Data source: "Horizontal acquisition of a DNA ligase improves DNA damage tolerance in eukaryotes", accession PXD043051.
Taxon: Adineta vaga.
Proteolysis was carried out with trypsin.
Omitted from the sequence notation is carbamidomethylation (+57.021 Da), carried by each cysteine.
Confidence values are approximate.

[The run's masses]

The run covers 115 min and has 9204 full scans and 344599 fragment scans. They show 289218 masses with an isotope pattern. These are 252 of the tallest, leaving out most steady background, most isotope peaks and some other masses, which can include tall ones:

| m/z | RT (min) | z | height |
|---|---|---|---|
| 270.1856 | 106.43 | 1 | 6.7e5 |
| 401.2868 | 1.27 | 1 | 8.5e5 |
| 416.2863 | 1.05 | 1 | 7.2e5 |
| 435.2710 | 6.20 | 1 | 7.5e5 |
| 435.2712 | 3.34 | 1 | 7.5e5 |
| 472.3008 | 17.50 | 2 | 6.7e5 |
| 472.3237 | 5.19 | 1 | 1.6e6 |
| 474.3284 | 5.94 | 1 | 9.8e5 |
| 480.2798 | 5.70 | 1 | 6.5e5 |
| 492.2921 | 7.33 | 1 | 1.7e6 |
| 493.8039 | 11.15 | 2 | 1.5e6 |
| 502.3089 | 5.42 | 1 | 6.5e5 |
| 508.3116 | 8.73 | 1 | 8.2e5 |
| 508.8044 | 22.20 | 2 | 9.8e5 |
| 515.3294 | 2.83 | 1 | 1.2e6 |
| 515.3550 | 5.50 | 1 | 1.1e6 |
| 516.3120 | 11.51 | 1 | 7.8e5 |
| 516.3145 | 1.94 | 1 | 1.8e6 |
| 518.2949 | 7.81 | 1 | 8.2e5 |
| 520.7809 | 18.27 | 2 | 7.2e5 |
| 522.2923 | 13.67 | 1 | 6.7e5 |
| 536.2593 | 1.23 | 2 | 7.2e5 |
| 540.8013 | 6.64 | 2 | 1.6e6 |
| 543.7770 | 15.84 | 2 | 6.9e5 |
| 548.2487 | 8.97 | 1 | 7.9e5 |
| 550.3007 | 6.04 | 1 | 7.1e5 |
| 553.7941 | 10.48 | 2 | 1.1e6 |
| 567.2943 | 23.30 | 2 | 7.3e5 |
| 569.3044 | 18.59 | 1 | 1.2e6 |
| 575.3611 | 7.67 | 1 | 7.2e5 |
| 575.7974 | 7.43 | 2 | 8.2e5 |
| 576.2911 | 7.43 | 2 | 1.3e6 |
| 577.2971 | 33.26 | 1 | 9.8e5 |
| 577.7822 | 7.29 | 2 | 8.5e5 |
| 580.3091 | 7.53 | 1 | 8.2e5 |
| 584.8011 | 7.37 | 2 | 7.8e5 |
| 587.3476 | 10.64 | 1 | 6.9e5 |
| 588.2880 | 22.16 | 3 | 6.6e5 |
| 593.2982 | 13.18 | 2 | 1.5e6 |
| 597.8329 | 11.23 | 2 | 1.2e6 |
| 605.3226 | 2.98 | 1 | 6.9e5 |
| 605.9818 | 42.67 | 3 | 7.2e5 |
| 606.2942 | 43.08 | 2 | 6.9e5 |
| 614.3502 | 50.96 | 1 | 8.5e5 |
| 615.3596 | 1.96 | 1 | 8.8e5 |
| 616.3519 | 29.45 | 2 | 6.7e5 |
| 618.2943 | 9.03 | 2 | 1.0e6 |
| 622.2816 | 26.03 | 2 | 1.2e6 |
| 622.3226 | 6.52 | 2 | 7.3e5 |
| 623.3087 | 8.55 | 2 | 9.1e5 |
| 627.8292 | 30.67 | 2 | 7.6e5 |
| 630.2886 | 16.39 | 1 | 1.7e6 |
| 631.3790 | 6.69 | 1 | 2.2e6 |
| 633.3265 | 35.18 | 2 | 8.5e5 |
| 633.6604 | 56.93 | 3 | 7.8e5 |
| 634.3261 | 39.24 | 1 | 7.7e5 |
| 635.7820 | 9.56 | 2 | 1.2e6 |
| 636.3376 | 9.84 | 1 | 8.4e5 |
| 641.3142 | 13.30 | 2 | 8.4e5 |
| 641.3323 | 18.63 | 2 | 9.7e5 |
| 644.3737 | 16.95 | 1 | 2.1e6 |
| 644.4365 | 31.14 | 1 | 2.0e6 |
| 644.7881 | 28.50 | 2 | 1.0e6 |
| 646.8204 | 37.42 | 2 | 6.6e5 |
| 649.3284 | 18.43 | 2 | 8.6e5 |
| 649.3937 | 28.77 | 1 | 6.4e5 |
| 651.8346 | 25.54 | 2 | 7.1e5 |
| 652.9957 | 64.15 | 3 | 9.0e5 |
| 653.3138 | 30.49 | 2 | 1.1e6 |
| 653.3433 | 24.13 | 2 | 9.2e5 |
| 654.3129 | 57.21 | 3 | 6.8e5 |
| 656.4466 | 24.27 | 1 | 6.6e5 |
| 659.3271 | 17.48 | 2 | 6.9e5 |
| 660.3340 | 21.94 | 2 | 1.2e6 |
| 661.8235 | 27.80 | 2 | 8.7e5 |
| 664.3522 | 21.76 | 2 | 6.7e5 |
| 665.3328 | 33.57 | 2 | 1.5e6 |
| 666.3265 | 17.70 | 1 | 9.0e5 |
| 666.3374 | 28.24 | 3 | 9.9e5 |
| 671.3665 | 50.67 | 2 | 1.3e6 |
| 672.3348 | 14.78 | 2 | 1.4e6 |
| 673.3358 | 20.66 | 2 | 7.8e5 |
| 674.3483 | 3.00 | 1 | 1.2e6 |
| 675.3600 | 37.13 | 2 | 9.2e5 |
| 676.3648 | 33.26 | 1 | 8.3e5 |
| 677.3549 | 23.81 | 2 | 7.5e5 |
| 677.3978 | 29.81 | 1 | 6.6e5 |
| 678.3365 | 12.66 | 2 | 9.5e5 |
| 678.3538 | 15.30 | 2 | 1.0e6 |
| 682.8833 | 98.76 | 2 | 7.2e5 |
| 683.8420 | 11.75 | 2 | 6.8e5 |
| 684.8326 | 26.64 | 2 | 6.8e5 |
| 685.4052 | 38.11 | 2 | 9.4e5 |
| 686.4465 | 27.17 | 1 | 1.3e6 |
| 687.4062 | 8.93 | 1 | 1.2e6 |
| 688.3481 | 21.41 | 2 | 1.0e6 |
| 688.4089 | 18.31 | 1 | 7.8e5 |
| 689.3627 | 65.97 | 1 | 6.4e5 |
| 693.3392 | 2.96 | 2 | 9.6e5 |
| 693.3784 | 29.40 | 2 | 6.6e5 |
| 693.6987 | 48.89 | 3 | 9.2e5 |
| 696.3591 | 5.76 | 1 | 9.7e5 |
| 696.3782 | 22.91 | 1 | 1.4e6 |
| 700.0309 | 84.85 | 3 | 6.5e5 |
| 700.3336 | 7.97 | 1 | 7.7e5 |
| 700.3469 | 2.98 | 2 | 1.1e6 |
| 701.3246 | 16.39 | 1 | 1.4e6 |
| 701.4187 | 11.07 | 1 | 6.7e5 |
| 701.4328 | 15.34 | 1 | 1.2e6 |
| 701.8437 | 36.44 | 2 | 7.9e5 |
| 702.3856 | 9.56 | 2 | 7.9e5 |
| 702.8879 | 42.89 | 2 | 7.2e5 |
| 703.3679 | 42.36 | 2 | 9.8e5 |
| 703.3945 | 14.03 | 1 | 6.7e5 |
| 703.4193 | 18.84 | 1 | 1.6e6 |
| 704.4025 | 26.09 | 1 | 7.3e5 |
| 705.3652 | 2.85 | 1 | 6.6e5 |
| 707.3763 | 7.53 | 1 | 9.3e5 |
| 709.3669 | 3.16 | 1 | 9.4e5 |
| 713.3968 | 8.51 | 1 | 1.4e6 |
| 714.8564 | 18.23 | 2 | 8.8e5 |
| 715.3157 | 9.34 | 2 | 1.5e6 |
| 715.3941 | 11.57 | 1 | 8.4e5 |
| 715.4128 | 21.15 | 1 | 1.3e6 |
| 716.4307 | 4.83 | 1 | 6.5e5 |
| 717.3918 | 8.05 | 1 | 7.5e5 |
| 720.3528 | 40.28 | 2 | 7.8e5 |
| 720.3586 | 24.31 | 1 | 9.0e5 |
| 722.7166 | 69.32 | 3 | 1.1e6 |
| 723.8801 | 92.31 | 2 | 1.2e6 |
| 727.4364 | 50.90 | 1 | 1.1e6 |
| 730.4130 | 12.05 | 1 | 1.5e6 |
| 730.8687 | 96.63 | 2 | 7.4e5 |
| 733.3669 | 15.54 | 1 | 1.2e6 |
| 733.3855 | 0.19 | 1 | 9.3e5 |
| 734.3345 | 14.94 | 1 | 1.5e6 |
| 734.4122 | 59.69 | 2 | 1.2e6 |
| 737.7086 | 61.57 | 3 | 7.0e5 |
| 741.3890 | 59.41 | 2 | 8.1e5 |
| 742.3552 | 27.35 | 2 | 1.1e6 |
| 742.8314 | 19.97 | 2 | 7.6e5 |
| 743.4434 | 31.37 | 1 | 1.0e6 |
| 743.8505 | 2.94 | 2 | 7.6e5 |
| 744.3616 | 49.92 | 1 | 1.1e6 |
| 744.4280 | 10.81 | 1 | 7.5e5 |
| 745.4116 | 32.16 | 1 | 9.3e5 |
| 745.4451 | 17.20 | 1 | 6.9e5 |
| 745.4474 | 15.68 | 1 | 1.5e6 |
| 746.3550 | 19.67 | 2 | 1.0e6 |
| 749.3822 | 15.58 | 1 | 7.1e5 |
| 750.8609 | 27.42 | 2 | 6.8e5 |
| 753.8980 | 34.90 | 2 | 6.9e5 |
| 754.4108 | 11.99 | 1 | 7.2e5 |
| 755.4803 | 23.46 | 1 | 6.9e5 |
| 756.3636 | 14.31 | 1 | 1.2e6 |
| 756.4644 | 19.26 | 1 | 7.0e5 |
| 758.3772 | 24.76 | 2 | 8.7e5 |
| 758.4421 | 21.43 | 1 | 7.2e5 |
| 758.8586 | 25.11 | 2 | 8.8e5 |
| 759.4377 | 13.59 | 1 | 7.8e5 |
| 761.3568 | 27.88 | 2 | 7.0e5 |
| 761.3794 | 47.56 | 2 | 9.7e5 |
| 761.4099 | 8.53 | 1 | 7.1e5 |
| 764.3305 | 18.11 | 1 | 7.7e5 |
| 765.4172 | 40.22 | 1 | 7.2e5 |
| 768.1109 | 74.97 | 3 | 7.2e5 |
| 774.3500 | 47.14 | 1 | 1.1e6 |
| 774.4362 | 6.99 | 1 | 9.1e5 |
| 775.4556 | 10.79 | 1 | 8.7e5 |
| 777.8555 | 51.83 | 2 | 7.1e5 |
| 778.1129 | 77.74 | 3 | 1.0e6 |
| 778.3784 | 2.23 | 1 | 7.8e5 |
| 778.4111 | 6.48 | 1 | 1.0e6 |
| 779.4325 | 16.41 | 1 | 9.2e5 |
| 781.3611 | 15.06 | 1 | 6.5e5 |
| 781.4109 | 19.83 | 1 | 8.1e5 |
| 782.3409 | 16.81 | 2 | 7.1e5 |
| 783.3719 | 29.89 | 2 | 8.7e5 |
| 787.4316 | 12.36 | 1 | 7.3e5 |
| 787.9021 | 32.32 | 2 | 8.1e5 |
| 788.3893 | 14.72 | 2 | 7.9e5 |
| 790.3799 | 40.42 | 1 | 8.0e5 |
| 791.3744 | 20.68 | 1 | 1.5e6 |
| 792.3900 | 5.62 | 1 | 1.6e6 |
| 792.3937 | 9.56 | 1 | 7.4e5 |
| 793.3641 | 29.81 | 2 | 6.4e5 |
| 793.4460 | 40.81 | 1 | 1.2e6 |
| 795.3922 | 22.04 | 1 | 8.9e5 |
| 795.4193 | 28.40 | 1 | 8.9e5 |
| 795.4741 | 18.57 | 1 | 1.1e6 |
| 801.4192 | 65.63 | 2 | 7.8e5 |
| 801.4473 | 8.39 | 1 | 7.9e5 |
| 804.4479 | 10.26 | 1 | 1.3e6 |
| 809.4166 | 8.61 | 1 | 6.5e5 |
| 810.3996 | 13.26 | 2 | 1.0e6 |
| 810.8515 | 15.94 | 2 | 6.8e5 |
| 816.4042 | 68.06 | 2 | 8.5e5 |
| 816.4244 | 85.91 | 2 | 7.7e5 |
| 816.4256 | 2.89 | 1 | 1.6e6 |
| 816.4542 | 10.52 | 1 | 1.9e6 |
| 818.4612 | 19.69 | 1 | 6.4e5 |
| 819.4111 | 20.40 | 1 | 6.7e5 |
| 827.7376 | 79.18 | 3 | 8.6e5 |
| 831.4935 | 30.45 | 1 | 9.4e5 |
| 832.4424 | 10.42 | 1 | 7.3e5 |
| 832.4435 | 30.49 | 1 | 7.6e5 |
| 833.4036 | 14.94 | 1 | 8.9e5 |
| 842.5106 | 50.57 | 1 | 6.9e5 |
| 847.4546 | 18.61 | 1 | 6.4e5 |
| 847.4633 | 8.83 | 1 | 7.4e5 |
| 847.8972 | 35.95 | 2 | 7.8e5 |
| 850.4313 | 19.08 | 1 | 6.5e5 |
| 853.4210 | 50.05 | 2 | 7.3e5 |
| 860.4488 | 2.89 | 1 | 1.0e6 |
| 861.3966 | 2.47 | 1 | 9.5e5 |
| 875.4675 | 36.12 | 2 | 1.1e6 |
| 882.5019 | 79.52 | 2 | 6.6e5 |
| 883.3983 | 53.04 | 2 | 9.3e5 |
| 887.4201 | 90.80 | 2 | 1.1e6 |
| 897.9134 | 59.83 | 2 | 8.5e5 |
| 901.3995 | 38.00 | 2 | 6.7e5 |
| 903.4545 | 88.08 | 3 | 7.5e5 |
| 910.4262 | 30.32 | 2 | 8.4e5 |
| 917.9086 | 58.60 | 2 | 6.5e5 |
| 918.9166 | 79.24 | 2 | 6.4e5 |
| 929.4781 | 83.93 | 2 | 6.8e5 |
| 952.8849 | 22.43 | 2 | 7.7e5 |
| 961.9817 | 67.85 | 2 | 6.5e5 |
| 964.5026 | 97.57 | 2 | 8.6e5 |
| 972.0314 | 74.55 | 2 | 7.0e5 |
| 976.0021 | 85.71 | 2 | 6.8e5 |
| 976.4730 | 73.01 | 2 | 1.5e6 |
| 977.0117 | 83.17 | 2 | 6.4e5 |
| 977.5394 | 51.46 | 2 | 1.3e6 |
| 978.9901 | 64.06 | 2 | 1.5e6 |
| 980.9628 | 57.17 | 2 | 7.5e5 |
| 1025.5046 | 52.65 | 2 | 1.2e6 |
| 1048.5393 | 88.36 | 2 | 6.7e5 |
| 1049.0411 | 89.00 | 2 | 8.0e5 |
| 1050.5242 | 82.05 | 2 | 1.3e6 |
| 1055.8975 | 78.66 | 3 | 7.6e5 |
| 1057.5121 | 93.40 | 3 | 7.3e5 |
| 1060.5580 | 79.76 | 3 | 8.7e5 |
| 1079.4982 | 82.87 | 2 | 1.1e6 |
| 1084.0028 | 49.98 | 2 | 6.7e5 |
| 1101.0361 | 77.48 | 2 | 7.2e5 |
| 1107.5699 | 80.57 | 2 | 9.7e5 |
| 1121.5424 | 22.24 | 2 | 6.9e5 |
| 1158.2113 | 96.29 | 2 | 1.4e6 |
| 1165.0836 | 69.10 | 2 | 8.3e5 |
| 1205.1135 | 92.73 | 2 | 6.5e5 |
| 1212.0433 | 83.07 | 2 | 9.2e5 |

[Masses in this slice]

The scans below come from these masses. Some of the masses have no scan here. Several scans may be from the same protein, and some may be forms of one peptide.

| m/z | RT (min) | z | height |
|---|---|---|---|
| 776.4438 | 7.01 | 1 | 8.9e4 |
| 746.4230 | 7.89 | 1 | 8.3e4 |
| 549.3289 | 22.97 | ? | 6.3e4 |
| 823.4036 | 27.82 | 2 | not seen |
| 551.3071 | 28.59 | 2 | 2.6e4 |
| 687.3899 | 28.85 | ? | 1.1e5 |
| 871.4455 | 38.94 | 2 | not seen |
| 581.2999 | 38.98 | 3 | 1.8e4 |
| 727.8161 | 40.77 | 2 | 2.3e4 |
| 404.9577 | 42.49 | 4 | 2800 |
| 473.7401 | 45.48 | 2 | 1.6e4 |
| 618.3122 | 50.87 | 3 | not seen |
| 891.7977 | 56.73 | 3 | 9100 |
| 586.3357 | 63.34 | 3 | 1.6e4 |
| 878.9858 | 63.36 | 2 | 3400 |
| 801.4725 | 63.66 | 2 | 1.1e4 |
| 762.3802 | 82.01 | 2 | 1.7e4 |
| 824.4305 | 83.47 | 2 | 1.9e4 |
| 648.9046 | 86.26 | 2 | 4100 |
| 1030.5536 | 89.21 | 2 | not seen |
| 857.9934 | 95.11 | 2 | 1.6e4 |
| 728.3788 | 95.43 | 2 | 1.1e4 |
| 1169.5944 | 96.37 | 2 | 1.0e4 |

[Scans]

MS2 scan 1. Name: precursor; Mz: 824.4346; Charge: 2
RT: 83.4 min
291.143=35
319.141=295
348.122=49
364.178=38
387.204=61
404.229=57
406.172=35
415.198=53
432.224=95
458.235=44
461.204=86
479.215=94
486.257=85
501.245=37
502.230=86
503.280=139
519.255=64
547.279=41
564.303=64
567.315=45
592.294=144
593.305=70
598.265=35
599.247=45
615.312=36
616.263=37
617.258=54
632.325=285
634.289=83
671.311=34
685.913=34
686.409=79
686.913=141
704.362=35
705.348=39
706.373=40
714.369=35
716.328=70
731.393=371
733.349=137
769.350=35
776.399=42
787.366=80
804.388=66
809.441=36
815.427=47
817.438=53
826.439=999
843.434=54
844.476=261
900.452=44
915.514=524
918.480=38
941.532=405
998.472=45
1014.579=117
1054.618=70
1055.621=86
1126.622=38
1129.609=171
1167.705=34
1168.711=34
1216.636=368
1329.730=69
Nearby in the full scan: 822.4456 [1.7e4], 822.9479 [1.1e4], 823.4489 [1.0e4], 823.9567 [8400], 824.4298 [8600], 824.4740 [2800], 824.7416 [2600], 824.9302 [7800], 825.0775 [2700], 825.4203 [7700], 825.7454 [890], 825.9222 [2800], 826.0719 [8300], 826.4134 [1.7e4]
Peak identities:
503.28: y4
632.33: y5
731.39: y6
844.48: y7
915.51: y8
1014.58: y9
1129.61: y10
1216.64: y11
1329.73: y12
319.14: b3
432.22: b4
519.26: b5
634.29: b6
733.35: b7
804.39: b8
486.26: y4-NH3
714.37: y6-NH3
415.20: b4-NH3
501.25: b5-H2O
502.23: b5-NH3
617.26: b6-NH3
716.33: b7-NH3
787.37: b8-NH3
900.45: b9-NH3
291.14: a3
404.23: a4
815.43: prec-H2O^2
Sequence: GNFLSDVALVENLEK (prob. 98%)
From: AAA+ ATPase domain-containing protein (EDS130_LOCUS31296, A0A815EEB3, Adineta ricciae)

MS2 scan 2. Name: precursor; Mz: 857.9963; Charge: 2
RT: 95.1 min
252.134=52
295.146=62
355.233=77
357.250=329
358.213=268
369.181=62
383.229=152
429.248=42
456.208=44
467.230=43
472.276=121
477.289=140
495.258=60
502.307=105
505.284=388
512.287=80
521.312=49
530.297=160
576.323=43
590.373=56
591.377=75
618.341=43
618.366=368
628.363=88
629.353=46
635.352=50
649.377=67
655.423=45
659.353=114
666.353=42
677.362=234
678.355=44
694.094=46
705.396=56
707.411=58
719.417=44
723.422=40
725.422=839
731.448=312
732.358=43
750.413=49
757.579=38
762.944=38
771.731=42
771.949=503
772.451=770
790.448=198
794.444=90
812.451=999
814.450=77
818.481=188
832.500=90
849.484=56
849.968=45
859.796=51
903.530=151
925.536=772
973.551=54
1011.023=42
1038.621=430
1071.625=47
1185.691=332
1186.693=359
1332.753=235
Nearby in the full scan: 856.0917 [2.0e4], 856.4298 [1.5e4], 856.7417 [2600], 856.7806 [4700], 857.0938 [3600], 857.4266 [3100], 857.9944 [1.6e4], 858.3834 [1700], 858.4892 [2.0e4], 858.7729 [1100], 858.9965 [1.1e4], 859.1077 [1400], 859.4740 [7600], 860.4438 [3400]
Peak identities:
357.25: y3
472.28: y4
628.36: y6
725.42: y7
812.45: y8
925.54: y9
1038.62: y10
1185.69: y11
1332.75: y12
723.42: y13^2
771.95: y14^2
383.23: b4
530.30: b5
677.36: b6
790.45: b7
903.53: b8
707.41: y7-H2O
794.44: y8-H2O
762.94: y14-H2O^2
252.13: b3-H2O
512.29: b5-H2O
659.35: b6-H2O
355.23: a4
849.48: prec-NH3^2
295.15: int(FF)
358.21: int(PIF)
505.28: int(PIFF)
521.31: int(IFFI)
618.37: int(PIFFI)
731.45: int(PIFFIL)
772.45: y14^2 iso1
1186.69: y11 iso1
Sequence: ATPIFFILSPGVDPLK (prob. 99%)
From: AAA+ ATPase domain-containing protein (EDS130_LOCUS31296, A0A815EEB3, Adineta ricciae)

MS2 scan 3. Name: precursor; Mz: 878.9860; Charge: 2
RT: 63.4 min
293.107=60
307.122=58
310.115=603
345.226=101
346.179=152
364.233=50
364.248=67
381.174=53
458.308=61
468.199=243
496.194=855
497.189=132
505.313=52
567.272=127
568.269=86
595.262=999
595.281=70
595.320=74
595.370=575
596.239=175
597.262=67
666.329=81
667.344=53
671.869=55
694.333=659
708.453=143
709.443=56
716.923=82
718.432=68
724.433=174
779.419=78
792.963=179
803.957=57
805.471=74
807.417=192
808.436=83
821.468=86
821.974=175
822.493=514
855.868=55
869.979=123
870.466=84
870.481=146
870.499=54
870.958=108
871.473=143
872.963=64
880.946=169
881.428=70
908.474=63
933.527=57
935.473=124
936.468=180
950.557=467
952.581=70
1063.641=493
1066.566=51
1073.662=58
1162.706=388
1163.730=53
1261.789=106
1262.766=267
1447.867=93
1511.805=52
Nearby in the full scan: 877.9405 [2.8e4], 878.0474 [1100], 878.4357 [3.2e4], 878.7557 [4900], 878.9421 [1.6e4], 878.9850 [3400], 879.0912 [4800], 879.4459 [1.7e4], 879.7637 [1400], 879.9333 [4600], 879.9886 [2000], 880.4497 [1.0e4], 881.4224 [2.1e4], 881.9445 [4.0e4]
Peak identities:
345.23: y3
458.31: y4
595.37: y5
708.45: y6
822.49: y7
950.56: y8
1063.64: y9
1162.71: y10
1261.79: y11
1447.87: y12
724.43: y12^2
792.96: y13^2
821.47: y14^2
310.12: b3
496.19: b4
595.26: b5
694.33: b6
807.42: b7
935.47: b8
1511.81: b13
805.47: y7-NH3
933.53: y8-NH3
468.20: a4
567.27: a5
779.42: a7
869.98: prec-H2O^2
870.47: prec-NH3^2
364.23: int(IHL)
870.48: prec-H2O^2 iso1
Sequence: DGHWVVLQNIHLVAR (prob. 99%)
From: AAA+ ATPase domain-containing protein (EDS130_LOCUS31296, A0A815EEB3, Adineta ricciae)

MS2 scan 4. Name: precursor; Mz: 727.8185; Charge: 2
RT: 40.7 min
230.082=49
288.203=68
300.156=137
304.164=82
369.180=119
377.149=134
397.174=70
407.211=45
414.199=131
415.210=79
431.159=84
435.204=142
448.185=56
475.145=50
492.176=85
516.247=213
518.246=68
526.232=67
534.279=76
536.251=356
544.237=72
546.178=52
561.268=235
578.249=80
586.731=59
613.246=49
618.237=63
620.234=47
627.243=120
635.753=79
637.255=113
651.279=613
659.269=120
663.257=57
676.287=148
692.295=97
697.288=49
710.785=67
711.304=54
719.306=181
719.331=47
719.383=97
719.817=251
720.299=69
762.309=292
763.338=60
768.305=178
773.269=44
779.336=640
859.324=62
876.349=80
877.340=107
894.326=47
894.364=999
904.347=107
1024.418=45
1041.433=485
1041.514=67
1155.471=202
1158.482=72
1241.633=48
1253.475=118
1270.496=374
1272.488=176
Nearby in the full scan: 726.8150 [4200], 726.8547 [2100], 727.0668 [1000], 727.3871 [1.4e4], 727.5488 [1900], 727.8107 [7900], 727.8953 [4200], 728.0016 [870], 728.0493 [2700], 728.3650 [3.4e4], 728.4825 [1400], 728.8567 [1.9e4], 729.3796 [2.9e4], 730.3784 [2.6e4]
Peak identities:
304.16: y2
435.20: y3
536.25: y4
651.28: y5
779.34: y6
894.36: y7
1041.43: y8
1155.47: y9
578.25: y9^2
1270.50: y10
635.75: y10^2
692.30: y11^2
300.16: b3
414.20: b4
561.27: b5
676.29: b6
518.25: y4-H2O
762.31: y6-NH3
876.35: y7-H2O
877.34: y7-NH3
1024.42: y8-NH3
1253.48: y10-NH3
627.24: y10-NH3^2
397.17: b4-NH3
544.24: b5-NH3
659.27: b6-NH3
719.31: prec-NH3^2
377.15: int(DNF)
492.18: int(DNFD)
Sequence: ALDNFDQDTMER (prob. 99%)
From: AAA+ ATPase domain-containing protein (EDS130_LOCUS31296, A0A815EEB3, Adineta ricciae)

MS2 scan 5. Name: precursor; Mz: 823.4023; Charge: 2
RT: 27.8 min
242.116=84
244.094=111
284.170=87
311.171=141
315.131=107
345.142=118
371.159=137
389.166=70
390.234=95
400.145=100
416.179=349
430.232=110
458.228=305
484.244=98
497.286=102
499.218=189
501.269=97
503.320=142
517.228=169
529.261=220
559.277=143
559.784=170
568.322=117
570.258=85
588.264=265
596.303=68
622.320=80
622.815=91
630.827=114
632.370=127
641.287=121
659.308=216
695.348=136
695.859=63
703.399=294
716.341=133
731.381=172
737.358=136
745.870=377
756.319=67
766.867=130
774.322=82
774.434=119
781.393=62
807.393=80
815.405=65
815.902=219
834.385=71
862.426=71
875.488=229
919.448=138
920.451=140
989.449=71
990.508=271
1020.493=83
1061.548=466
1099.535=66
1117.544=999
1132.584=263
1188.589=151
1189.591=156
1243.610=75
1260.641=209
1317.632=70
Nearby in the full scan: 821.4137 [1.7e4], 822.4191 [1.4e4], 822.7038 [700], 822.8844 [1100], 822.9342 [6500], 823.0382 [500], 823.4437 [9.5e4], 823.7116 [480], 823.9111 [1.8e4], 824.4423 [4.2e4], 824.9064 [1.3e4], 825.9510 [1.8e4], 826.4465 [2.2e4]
Peak identities:
284.17: y2
497.29: y4
568.32: y5
731.38: y6
862.43: y7
919.45: y8
1020.49: y9
1117.54: y10
559.28: y10^2
1188.59: y11
1317.63: y12
659.31: y12^2
716.34: y13^2
766.87: y14^2
458.23: b4
529.26: b5
1099.54: y10-H2O
311.17: b3-H2O
430.23: a4
501.27: a5
315.13: int(NEA)
345.14: int(TNE)
416.18: int(TNEA)
559.78: y10^2 iso1
920.45: y8 iso1
1189.59: y11 iso1
Sequence: ITNEAPTGMYANVHK (prob. 99%)
From: AAA+ ATPase domain-containing protein (EDS130_LOCUS31296, A0A815EEB3, Adineta ricciae)

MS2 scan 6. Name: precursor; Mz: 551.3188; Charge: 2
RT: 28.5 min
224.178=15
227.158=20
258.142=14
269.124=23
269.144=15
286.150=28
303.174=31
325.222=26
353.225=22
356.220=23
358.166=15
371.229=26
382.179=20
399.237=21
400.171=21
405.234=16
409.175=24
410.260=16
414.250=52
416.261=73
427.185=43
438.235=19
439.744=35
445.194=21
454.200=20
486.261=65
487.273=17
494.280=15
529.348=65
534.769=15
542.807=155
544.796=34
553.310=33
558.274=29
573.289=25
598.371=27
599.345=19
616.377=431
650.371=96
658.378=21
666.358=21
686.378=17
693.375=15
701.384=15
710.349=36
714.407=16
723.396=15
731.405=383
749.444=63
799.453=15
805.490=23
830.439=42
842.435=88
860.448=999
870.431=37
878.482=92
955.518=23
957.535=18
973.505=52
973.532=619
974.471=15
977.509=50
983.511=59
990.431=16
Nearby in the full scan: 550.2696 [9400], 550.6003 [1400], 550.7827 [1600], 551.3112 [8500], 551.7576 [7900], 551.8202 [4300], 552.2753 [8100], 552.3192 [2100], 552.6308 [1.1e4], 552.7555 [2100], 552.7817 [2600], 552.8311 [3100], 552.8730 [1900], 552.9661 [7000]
Peak identities:
303.17: y2
416.26: y3
529.35: y4
616.38: y5
731.41: y6
860.45: y7
973.53: y8
487.27: y8^2
371.23: b3
486.26: b4
573.29: b5
686.38: b6
799.45: b7
286.15: y2-NH3
399.24: y3-NH3
598.37: y5-H2O
599.35: y5-NH3
842.44: y7-H2O
955.52: y8-H2O
224.18: b2-H2O
353.23: b3-H2O
658.38: a6
542.81: prec-NH3^2
445.19: int(LEDS)
Sequence: KLEDSLLQR (prob. 99%)
From: AAA+ ATPase domain-containing protein (EDS130_LOCUS31296, A0A815EEB3, Adineta ricciae)

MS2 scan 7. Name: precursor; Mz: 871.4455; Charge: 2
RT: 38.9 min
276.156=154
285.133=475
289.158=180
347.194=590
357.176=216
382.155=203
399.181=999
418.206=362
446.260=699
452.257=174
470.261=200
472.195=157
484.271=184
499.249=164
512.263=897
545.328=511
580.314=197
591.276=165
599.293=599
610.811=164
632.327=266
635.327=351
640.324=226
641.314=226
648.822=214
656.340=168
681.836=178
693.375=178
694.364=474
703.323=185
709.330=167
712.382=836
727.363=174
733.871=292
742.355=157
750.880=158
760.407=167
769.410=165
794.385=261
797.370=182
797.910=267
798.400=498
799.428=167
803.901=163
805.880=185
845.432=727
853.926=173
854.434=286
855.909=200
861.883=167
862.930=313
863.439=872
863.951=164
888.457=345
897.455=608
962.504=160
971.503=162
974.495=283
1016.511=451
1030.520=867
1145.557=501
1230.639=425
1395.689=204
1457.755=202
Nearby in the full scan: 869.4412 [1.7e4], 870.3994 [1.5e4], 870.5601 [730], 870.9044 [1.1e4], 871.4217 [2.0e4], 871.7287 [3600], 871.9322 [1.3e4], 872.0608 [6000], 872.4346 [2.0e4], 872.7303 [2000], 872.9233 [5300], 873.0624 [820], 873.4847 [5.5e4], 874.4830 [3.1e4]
Peak identities:
276.16: y2
347.19: y3
446.26: y4
545.33: y5
845.43: y8
1030.52: y10
1230.64: y12
1457.76: y14
797.91: y15^2
285.13: b2
399.18: b3
512.26: b4
599.29: b5
712.38: b6
769.41: b7
897.46: b8
648.82: b12^2
1395.69: b13
733.87: b14^2
798.40: b15^2
382.16: b3-NH3
694.36: b6-H2O
862.93: prec-NH3^2
Sequence: FHNISLGQGQDVVAEK (prob. 99%)
From: AAA+ ATPase domain-containing protein (EDS130_LOCUS31296, A0A815EEB3, Adineta ricciae)

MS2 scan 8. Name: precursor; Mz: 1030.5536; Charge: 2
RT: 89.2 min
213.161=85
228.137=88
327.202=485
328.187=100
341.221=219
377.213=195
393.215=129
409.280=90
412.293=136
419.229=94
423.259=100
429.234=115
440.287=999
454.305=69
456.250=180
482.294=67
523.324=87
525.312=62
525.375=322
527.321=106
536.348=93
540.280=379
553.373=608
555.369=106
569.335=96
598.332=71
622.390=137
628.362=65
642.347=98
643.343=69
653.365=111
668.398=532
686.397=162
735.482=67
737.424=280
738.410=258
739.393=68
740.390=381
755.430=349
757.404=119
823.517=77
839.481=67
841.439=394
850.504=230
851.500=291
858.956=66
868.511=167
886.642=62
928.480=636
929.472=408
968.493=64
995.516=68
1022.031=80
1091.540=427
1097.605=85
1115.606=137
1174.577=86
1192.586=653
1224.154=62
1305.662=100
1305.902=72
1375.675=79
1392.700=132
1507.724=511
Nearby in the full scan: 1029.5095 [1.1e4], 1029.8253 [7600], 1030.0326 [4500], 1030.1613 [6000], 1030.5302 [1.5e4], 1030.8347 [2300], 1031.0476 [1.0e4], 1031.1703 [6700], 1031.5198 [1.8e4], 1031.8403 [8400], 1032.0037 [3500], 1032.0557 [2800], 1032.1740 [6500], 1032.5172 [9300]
Peak identities:
377.21: y3
540.28: y4
653.37: y5
740.39: y6
841.44: y7
928.48: y8
1091.54: y9
1192.59: y10
1305.66: y11
1392.70: y12
1507.72: y13
213.16: b2
327.20: b3
440.29: b4
553.37: b5
668.40: b6
755.43: b7
868.51: b8
1174.58: y10-H2O
1375.68: y12-NH3
423.26: b4-NH3
536.35: b5-NH3
737.42: b7-H2O
738.41: b7-NH3
850.50: b8-H2O
851.50: b8-NH3
1115.61: b10-NH3
412.29: a4
525.38: a5
1022.03: prec-NH3^2
228.14: int(LN)
341.22: int(LNL)
429.23: int(LIDS)
454.31: int(LNLI)
Sequence: VLNLIDSITYSTSLYTTR (prob. 99%)
From: AAA+ ATPase domain-containing protein (EDS130_LOCUS31296, A0A815EEB3, Adineta ricciae)

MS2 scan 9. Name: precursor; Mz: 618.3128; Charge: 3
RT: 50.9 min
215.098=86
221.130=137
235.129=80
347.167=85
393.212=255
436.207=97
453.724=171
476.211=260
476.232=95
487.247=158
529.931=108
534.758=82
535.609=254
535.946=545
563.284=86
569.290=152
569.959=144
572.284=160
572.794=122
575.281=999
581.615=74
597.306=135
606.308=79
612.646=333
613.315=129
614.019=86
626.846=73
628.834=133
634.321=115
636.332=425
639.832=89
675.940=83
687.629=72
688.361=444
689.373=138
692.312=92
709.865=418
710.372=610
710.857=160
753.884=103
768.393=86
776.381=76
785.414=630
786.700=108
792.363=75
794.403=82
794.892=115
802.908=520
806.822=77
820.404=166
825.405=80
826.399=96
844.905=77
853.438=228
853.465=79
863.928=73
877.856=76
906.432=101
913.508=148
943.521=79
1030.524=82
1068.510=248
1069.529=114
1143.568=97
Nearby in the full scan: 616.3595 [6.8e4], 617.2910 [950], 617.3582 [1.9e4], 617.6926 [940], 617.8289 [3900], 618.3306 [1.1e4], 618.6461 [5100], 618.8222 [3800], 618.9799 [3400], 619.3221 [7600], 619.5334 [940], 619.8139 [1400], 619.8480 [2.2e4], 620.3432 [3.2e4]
Peak identities: none
Sequence: no peptide assigned

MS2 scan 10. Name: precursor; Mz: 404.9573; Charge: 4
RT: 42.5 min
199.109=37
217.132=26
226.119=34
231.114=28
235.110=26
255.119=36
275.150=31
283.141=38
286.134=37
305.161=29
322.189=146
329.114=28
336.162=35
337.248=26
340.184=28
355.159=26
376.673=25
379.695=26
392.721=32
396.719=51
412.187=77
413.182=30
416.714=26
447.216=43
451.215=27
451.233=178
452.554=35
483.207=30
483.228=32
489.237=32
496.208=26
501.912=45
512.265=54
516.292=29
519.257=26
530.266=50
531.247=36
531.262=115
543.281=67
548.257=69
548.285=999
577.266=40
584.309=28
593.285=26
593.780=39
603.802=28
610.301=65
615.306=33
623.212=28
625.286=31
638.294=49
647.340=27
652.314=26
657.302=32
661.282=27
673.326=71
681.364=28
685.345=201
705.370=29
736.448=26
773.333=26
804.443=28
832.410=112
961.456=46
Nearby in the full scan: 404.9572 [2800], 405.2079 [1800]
Peak identities:
322.19: y2
451.23: y3
226.12: y3^2
548.29: y4
685.35: y5
832.41: y6
416.71: y6^2
961.46: y7
501.91: y12^3
286.13: b3
543.28: b5
305.16: y2-NH3
530.27: y4-H2O
531.26: y4-NH3
593.29: y9-H2O^2
593.78: y9-NH3^2
199.11: b4-NH3^2
Sequence: LGDKEIEFHPEFR (prob. 99%)
From: AAA+ ATPase domain-containing protein (EDS130_LOCUS31296, A0A815EEB3, Adineta ricciae)

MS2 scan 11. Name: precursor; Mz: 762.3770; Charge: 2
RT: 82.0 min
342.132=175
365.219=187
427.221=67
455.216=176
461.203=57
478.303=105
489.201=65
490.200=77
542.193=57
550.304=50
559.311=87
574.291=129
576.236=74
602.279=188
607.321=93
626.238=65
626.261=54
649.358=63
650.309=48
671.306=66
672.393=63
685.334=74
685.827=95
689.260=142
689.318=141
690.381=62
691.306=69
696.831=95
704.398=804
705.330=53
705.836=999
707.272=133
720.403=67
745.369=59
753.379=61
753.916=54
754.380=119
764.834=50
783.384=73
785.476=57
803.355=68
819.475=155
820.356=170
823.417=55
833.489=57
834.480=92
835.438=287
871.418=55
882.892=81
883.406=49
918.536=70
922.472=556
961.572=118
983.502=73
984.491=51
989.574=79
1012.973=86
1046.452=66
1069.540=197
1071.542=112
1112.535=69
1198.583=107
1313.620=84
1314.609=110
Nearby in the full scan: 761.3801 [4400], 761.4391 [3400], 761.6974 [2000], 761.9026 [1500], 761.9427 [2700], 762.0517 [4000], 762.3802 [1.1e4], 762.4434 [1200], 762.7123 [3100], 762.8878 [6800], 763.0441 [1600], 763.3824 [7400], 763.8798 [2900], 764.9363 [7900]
Peak identities:
365.22: y3
478.30: y4
704.40: y6
835.44: y7
922.47: y8
1069.54: y9
1198.58: y10
1313.62: y11
705.84: y12^2
455.22: b4
602.28: b5
689.32: b6
820.36: b7
1046.45: b9
696.83: y12-H2O^2
671.31: b6-H2O
427.22: a4
574.29: a5
753.38: prec-H2O^2
342.13: int(PDE)
489.20: int(PDEF)
707.27: int(PDEFSM)
Sequence: LPDEFSMPELFAK (prob. 99%)
From: AAA+ ATPase domain-containing protein (EDS130_LOCUS31296, A0A815EEB3, Adineta ricciae)

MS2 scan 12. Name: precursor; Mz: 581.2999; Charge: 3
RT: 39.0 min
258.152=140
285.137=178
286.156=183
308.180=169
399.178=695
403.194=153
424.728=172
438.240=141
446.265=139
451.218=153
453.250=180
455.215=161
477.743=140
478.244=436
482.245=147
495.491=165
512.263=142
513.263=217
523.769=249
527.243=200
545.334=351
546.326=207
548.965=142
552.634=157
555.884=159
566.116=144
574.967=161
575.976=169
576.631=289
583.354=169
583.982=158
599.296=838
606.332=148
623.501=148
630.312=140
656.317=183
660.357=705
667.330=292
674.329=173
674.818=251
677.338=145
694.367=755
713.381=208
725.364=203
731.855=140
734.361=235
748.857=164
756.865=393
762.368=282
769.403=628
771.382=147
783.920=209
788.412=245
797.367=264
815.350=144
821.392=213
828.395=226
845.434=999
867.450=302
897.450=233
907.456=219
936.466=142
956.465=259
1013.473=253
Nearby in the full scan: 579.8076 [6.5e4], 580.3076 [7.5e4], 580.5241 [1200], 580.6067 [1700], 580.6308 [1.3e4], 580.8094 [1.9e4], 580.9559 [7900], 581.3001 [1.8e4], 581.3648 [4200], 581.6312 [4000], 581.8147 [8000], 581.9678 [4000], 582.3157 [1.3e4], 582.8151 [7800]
Same neutral mass as scan 7, in a different charge state and at about the same time. Shared peaks include scan 7's b3, b4, b5, b7, b8, y4, y5 and y8.
Peak identities:
446.27: y4
545.33: y5
660.36: y6
788.41: y7
845.43: y8
285.14: b2
399.18: b3
512.26: b4
599.30: b5
769.40: b7
897.45: b8
477.74: b9^2
771.38: y7-NH3
828.40: y8-NH3
956.47: y9-NH3
478.24: y9-H2O^2
1013.47: y10-NH3
694.37: b6-H2O
936.47: b9-H2O
725.36: b14-NH3^2
Sequence: FHNISLGQGQDVVAEK (prob. 99%)
From: AAA+ ATPase domain-containing protein (EDS130_LOCUS31296, A0A815EEB3, Adineta ricciae)

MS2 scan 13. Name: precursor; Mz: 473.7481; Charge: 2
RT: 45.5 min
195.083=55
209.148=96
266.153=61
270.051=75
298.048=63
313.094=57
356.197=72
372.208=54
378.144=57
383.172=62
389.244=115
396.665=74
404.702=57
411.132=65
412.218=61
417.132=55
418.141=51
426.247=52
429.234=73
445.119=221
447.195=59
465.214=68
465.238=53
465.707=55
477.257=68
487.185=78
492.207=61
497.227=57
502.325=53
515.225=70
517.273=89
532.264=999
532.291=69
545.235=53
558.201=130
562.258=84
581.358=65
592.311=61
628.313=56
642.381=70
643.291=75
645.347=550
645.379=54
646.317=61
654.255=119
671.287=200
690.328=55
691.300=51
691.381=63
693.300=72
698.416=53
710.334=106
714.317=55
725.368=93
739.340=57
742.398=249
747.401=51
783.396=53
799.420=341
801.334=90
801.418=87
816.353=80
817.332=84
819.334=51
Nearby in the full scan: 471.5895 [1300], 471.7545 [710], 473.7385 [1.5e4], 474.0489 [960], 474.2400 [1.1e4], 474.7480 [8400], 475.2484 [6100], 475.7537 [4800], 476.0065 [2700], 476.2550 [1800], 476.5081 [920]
Peak identities:
532.26: y4
645.35: y5
742.40: y6
799.42: y7
628.31: y5-NH3
725.37: y6-NH3
465.24: prec-NH3^2
Sequence: FGPIGWNR (prob. 80%) or none of these (prob. 20%)
From: AAA+ ATPase domain-containing protein (EDS130_LOCUS31296, A0A815EEB3, Adineta ricciae), if the peptide is right

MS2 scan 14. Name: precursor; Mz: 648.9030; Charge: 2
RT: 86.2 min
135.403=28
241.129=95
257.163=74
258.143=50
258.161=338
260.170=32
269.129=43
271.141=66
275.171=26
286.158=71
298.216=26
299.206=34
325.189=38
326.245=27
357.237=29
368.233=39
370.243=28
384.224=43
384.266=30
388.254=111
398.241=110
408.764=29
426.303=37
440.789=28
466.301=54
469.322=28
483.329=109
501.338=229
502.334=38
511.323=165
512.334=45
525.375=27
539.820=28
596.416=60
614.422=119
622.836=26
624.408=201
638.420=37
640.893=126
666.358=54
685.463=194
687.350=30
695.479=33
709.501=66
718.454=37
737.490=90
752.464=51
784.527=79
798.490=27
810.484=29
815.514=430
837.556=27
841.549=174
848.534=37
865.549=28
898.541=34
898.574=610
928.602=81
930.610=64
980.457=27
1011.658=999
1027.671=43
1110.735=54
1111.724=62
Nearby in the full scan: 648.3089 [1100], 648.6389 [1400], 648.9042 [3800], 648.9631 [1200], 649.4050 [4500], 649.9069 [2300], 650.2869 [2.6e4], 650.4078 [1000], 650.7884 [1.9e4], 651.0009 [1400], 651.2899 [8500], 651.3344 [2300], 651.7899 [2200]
Peak identities:
275.17: y2
388.25: y3
501.34: y4
614.42: y5
685.46: y6
784.53: y7
841.55: y8
898.57: y9
1011.66: y10
1110.74: y11
286.16: b2
257.16: y2-H2O
258.14: y2-NH3
370.24: y3-H2O
483.33: y4-H2O
258.16: a2
Sequence: WVLGGVALLLQK (prob. 99%)
From: AAA+ ATPase domain-containing protein (EDS130_LOCUS31296, A0A815EEB3, Adineta ricciae)

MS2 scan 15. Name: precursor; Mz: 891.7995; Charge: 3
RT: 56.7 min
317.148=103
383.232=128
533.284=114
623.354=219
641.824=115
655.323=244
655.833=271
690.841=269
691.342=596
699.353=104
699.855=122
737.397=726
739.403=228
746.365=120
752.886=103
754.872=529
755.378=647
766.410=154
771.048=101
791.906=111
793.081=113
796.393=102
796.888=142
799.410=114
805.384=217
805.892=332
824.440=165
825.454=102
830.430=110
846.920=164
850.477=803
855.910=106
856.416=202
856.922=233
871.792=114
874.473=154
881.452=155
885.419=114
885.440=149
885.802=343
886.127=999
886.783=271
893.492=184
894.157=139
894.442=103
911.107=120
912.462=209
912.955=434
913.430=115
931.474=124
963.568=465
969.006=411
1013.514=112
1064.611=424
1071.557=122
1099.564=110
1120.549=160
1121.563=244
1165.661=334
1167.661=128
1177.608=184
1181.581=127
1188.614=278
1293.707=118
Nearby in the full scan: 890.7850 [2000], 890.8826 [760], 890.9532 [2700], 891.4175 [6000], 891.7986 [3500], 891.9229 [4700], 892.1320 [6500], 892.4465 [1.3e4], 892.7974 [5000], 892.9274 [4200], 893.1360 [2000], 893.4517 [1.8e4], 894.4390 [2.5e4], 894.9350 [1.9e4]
Peak identities:
623.35: y5
737.40: y6
850.48: y7
963.57: y8
1064.61: y9
1165.66: y10
1293.71: y11
830.43: y21^3
533.28: b5
824.44: b7
1181.58: b10
655.32: b11^2
690.84: b12^2
754.87: b13^2
805.38: b14^2
855.91: b15^2
912.46: b16^2
969.01: b17^2
1099.56: b19^2
746.37: b13-NH3^2
796.39: b14-H2O^2
796.89: b14-NH3^2
846.92: b15-H2O^2
885.80: prec-H2O^3
886.13: prec-NH3^3
755.38: b13^2 iso1
805.89: b14^2 iso1
856.42: b15^2 iso1
856.92: b15^2 iso2
Sequence: LANPHYKPEMQAQTTLINFTVTR (prob. 99%)
From: AAA+ ATPase domain-containing protein (EDS130_LOCUS31296, A0A815EEB3, Adineta ricciae)

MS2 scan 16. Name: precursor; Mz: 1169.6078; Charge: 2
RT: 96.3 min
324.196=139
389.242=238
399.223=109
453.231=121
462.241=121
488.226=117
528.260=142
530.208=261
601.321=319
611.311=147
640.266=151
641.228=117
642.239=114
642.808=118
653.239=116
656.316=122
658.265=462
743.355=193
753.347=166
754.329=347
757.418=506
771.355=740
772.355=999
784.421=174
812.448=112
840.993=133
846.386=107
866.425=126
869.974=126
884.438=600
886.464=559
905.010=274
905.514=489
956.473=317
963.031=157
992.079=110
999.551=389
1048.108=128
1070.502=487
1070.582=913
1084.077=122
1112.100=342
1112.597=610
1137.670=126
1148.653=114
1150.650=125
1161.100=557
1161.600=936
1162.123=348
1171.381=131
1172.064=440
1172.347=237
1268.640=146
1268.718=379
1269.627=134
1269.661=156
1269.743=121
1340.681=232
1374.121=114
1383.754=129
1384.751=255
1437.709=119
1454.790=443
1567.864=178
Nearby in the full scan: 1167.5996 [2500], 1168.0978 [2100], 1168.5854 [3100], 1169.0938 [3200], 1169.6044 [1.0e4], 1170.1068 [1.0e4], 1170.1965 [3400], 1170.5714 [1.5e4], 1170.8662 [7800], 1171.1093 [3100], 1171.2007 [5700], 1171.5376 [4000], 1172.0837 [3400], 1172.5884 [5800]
Peak identities:
389.24: y3
601.32: y5
757.42: y6
886.46: y7
999.55: y8
1070.58: y9
1268.72: y11
1383.75: y12
1454.79: y13
1567.86: y14
840.99: y15^2
905.01: y16^2
1112.10: y20^2
530.21: b5
658.27: b6
771.36: b7
884.44: b8
1070.50: b10
1268.64: b12
640.27: b6-H2O
753.35: b7-H2O
754.33: b7-NH3
866.43: b8-H2O
743.36: a7
1161.10: prec-NH3^2
399.22: int(LADV)
905.51: y16^2 iso1
1112.60: y20^2 iso1
1161.60: prec-NH3^2 iso1
Sequence: DGLEDQLLADVVALERPDLEK (prob. 99%)
From: AAA+ ATPase domain-containing protein (EDS130_LOCUS31296, A0A815EEB3, Adineta ricciae)

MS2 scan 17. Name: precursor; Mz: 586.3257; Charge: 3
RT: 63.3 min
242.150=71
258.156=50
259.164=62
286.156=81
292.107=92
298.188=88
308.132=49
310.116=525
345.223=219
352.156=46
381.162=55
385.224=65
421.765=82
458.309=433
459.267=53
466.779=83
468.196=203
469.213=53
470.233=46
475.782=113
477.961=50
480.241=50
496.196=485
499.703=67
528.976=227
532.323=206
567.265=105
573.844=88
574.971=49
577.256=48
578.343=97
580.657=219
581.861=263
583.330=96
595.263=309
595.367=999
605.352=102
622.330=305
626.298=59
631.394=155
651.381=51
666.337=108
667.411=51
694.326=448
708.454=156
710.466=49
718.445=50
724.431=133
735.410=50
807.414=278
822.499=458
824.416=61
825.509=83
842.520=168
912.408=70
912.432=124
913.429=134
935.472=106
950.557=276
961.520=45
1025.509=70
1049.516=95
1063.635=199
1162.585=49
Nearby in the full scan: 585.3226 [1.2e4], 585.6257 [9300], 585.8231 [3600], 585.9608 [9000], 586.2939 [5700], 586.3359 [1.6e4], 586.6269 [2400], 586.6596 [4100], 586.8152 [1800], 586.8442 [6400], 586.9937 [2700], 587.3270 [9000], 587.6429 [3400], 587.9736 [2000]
The same neutral mass as scan 3, in a different charge state and at about the same time. The peaks in common include scan 3's y3, y4, y5, y6, y7, y8, y9 and y12^2.
Peak identities:
345.22: y3
458.31: y4
595.37: y5
298.19: y5^2
708.45: y6
822.50: y7
950.56: y8
475.78: y8^2
1063.64: y9
532.32: y9^2
581.86: y10^2
631.39: y11^2
724.43: y12^2
528.98: y13^3
310.12: b3
496.20: b4
595.26: b5
694.33: b6
807.41: b7
935.47: b8
1049.52: b9
1162.59: b10
578.34: y5-NH3
292.11: b3-H2O
577.26: b5-H2O
567.27: a5
666.34: a6
580.66: prec-NH3^3
242.15: int(LQ)
286.16: int(WV)
385.22: int(WVV)
Sequence: DGHWVVLQNIHLVAR (prob. 99%)
From: AAA+ ATPase domain-containing protein (EDS130_LOCUS31296, A0A815EEB3, Adineta ricciae)

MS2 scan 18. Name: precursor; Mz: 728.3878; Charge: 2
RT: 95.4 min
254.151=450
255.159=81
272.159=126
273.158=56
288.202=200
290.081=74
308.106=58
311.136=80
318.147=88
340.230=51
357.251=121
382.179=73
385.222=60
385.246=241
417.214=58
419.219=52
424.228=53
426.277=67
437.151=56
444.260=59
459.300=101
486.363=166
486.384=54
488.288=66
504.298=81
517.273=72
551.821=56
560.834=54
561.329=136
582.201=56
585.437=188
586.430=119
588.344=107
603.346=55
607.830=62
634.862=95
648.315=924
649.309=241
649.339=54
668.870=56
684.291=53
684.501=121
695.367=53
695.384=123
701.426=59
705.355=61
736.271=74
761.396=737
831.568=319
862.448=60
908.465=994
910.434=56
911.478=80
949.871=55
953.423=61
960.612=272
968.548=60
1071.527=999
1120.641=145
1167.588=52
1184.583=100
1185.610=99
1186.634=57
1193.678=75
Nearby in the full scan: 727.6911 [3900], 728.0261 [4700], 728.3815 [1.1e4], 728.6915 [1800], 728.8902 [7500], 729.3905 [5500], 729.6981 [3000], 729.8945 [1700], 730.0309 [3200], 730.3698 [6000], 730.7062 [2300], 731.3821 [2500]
Peak identities:
288.20: y2
517.27: y4
648.32: y5
761.40: y6
908.47: y7
1071.53: y8
272.16: b3
385.25: b4
695.38: b6
385.22: y3-H2O
1167.59: y9-NH3
254.15: b3-H2O
357.25: a4
311.14: int(YF)
Sequence: ASLLYFIMNDLR (prob. 99%)
From: AAA+ ATPase domain-containing protein (EDS130_LOCUS31296, A0A815EEB3, Adineta ricciae)

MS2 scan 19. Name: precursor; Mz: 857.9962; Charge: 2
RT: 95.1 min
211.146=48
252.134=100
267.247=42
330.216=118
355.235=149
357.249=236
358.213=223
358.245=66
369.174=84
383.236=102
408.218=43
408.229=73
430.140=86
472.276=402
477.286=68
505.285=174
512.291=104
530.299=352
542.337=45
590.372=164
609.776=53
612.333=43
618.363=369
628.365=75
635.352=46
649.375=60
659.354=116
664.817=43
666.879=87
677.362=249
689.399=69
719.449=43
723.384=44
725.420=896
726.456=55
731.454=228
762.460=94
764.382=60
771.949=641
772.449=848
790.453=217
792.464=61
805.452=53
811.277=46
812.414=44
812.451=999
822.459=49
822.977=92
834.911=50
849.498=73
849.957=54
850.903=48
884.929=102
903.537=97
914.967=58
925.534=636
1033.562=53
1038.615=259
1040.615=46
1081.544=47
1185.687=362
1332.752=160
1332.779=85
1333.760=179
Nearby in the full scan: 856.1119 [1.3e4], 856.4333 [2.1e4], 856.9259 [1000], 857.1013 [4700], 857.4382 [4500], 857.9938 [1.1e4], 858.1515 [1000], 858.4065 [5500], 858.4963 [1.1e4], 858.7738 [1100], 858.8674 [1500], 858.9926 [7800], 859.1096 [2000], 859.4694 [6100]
The same precursor as scan 2 and at about the same time. Recurring here: that scan's y6, y7, y8, y9, y10, y11, y12 and y14^2.
Peak identities:
357.25: y3
472.28: y4
628.37: y6
725.42: y7
812.45: y8
925.53: y9
1038.62: y10
1185.69: y11
1332.75: y12
666.88: y12^2
771.95: y14^2
530.30: b5
677.36: b6
790.45: b7
903.54: b8
252.13: b3-H2O
512.29: b5-H2O
659.35: b6-H2O
772.45: b7-H2O
649.38: a6
762.46: a7
358.21: int(PIF)
369.17: int(PGVD)
408.23: int(IFF)
618.36: int(PIFFI)
1333.76: y12 iso1
Sequence: ATPIFFILSPGVDPLK (prob. 99%)
From: AAA+ ATPase domain-containing protein (EDS130_LOCUS31296, A0A815EEB3, Adineta ricciae)

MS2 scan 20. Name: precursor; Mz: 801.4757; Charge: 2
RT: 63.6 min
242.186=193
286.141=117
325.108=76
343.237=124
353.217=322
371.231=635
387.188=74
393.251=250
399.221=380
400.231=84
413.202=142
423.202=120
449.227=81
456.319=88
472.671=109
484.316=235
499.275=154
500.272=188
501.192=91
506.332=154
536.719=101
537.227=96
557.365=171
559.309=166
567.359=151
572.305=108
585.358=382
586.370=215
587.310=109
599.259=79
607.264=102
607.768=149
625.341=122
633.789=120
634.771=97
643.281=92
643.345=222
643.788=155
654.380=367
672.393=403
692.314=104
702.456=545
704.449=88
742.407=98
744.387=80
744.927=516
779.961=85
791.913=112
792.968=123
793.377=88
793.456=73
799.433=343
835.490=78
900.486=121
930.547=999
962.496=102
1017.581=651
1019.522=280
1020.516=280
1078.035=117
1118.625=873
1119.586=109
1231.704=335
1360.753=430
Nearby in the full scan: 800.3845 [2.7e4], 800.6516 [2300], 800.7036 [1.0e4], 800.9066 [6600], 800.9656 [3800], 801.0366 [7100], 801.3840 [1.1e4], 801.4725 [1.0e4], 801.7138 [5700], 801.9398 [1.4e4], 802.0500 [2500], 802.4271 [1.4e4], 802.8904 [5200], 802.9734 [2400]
Peak identities:
393.25: y3
506.33: y4
702.46: y6
930.55: y8
1017.58: y9
1118.63: y10
1231.70: y11
1360.75: y12
744.93: y13^2
242.19: b2
371.23: b3
484.32: b4
585.36: b5
672.39: b6
900.49: b8
499.28: b9^2
353.22: b3-H2O
654.38: b6-H2O
343.24: a3
456.32: a4
557.37: a5
286.14: int(TSP)
399.22: int(ITSP)
Sequence: LKEITSPMPVIFVK (prob. 99%)
From: AAA+ ATPase domain-containing protein (EDS130_LOCUS31296, A0A815EEB3, Adineta ricciae)
Probably mixed in: CSSEDLDHGVLAVGYGVANDPVK (3+, m/z 801.38): y5 572.31, y6 643.35, y7 742.41, y8 799.43, y9 962.50, y10 1019.52

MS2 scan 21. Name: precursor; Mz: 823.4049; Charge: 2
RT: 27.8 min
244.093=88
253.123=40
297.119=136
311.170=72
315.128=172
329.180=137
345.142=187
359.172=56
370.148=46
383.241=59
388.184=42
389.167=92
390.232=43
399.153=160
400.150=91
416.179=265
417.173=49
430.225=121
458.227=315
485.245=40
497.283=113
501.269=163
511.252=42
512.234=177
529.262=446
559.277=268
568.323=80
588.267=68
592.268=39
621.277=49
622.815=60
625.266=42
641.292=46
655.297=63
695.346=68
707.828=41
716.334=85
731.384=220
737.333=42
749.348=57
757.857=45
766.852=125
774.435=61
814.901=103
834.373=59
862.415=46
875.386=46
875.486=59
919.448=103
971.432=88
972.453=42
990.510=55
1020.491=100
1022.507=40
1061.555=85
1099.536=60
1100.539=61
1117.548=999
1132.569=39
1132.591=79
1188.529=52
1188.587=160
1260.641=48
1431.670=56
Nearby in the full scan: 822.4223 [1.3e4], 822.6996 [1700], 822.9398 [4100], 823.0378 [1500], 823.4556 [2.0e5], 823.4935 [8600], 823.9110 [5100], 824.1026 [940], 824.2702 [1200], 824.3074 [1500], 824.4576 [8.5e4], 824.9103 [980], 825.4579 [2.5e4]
The same precursor as scan 5 and at about the same time. Recurring here: scan 5's y7, y8, y9, y10, y10^2, y11, y13^2 and y14^2.
Peak identities:
383.24: y3
497.28: y4
568.32: y5
731.38: y6
862.42: y7
919.45: y8
1020.49: y9
1117.55: y10
559.28: y10^2
1188.59: y11
1431.67: y13
716.33: y13^2
766.85: y14^2
329.18: b3
458.23: b4
529.26: b5
1099.54: y10-H2O
707.83: y13-NH3^2
757.86: y14-H2O^2
311.17: b3-H2O
511.25: b5-H2O
512.23: b5-NH3
501.27: a5
814.90: prec-NH3^2
244.09: int(NE)
297.12: int(NEA-H2O)
315.13: int(NEA)
345.14: int(TNE)
416.18: int(TNEA)
1100.54: y10-H2O iso1
Sequence: ITNEAPTGMYANVHK (prob. 99%)
From: AAA+ ATPase domain-containing protein (EDS130_LOCUS31296, A0A815EEB3, Adineta ricciae)

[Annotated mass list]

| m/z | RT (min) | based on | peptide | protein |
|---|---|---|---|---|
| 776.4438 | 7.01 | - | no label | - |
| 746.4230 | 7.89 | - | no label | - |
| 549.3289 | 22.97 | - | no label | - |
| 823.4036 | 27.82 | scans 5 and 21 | ITNEAPTGMYANVHK | AAA+ ATPase domain-containing protein (A0A815EEB3) |
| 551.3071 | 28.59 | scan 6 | KLEDSLLQR | AAA+ ATPase domain-containing protein (A0A815EEB3) |
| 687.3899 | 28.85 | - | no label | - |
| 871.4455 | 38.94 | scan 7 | FHNISLGQGQDVVAEK | AAA+ ATPase domain-containing protein (A0A815EEB3) |
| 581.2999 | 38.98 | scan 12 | FHNISLGQGQDVVAEK | AAA+ ATPase domain-containing protein (A0A815EEB3) |
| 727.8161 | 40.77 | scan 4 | ALDNFDQDTMER | AAA+ ATPase domain-containing protein (A0A815EEB3) |
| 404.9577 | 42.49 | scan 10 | LGDKEIEFHPEFR | AAA+ ATPase domain-containing protein (A0A815EEB3) |
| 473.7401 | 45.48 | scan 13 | FGPIGWNR (uncertain) | AAA+ ATPase domain-containing protein (A0A815EEB3), if the peptide is right |
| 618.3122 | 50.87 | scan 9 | no label | - |
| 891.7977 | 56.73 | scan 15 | LANPHYKPEMQAQTTLINFTVTR | AAA+ ATPase domain-containing protein (A0A815EEB3) |
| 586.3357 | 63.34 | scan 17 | DGHWVVLQNIHLVAR | AAA+ ATPase domain-containing protein (A0A815EEB3) |
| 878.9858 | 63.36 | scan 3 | DGHWVVLQNIHLVAR | AAA+ ATPase domain-containing protein (A0A815EEB3) |
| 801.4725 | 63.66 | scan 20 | LKEITSPMPVIFVK | AAA+ ATPase domain-containing protein (A0A815EEB3) |
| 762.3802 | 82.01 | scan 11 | LPDEFSMPELFAK | AAA+ ATPase domain-containing protein (A0A815EEB3) |
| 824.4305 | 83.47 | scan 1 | GNFLSDVALVENLEK | AAA+ ATPase domain-containing protein (A0A815EEB3) |
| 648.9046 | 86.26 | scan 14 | WVLGGVALLLQK | AAA+ ATPase domain-containing protein (A0A815EEB3) |
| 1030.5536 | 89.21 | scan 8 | VLNLIDSITYSTSLYTTR | AAA+ ATPase domain-containing protein (A0A815EEB3) |
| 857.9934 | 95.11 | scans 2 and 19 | ATPIFFILSPGVDPLK | AAA+ ATPase domain-containing protein (A0A815EEB3) |
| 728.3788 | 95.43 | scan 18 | ASLLYFIMNDLR | AAA+ ATPase domain-containing protein (A0A815EEB3) |
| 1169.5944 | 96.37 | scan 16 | DGLEDQLLADVVALERPDLEK | AAA+ ATPase domain-containing protein (A0A815EEB3) |

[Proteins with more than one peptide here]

- Scans 1, 2, 3, 4, 5, 6, 7, 8, 10, 11, 12, 14, 15, 16, 17, 18, 19, 20 and 21: 15 peptides of AAA+ ATPase domain-containing protein (EDS130_LOCUS31296, A0A815EEB3, Adineta ricciae). These scans cover residues 3555-3567, 3574-3617, 3635-3643, 3649-3663, 3699-3710, 3744-3761, 3913-3928, 3946-3961, 3969-3983, 4031-4057, 4252-4264, 4440-4453 and 4495-4506 of its 4506 residues. Scan 13 may belong here too.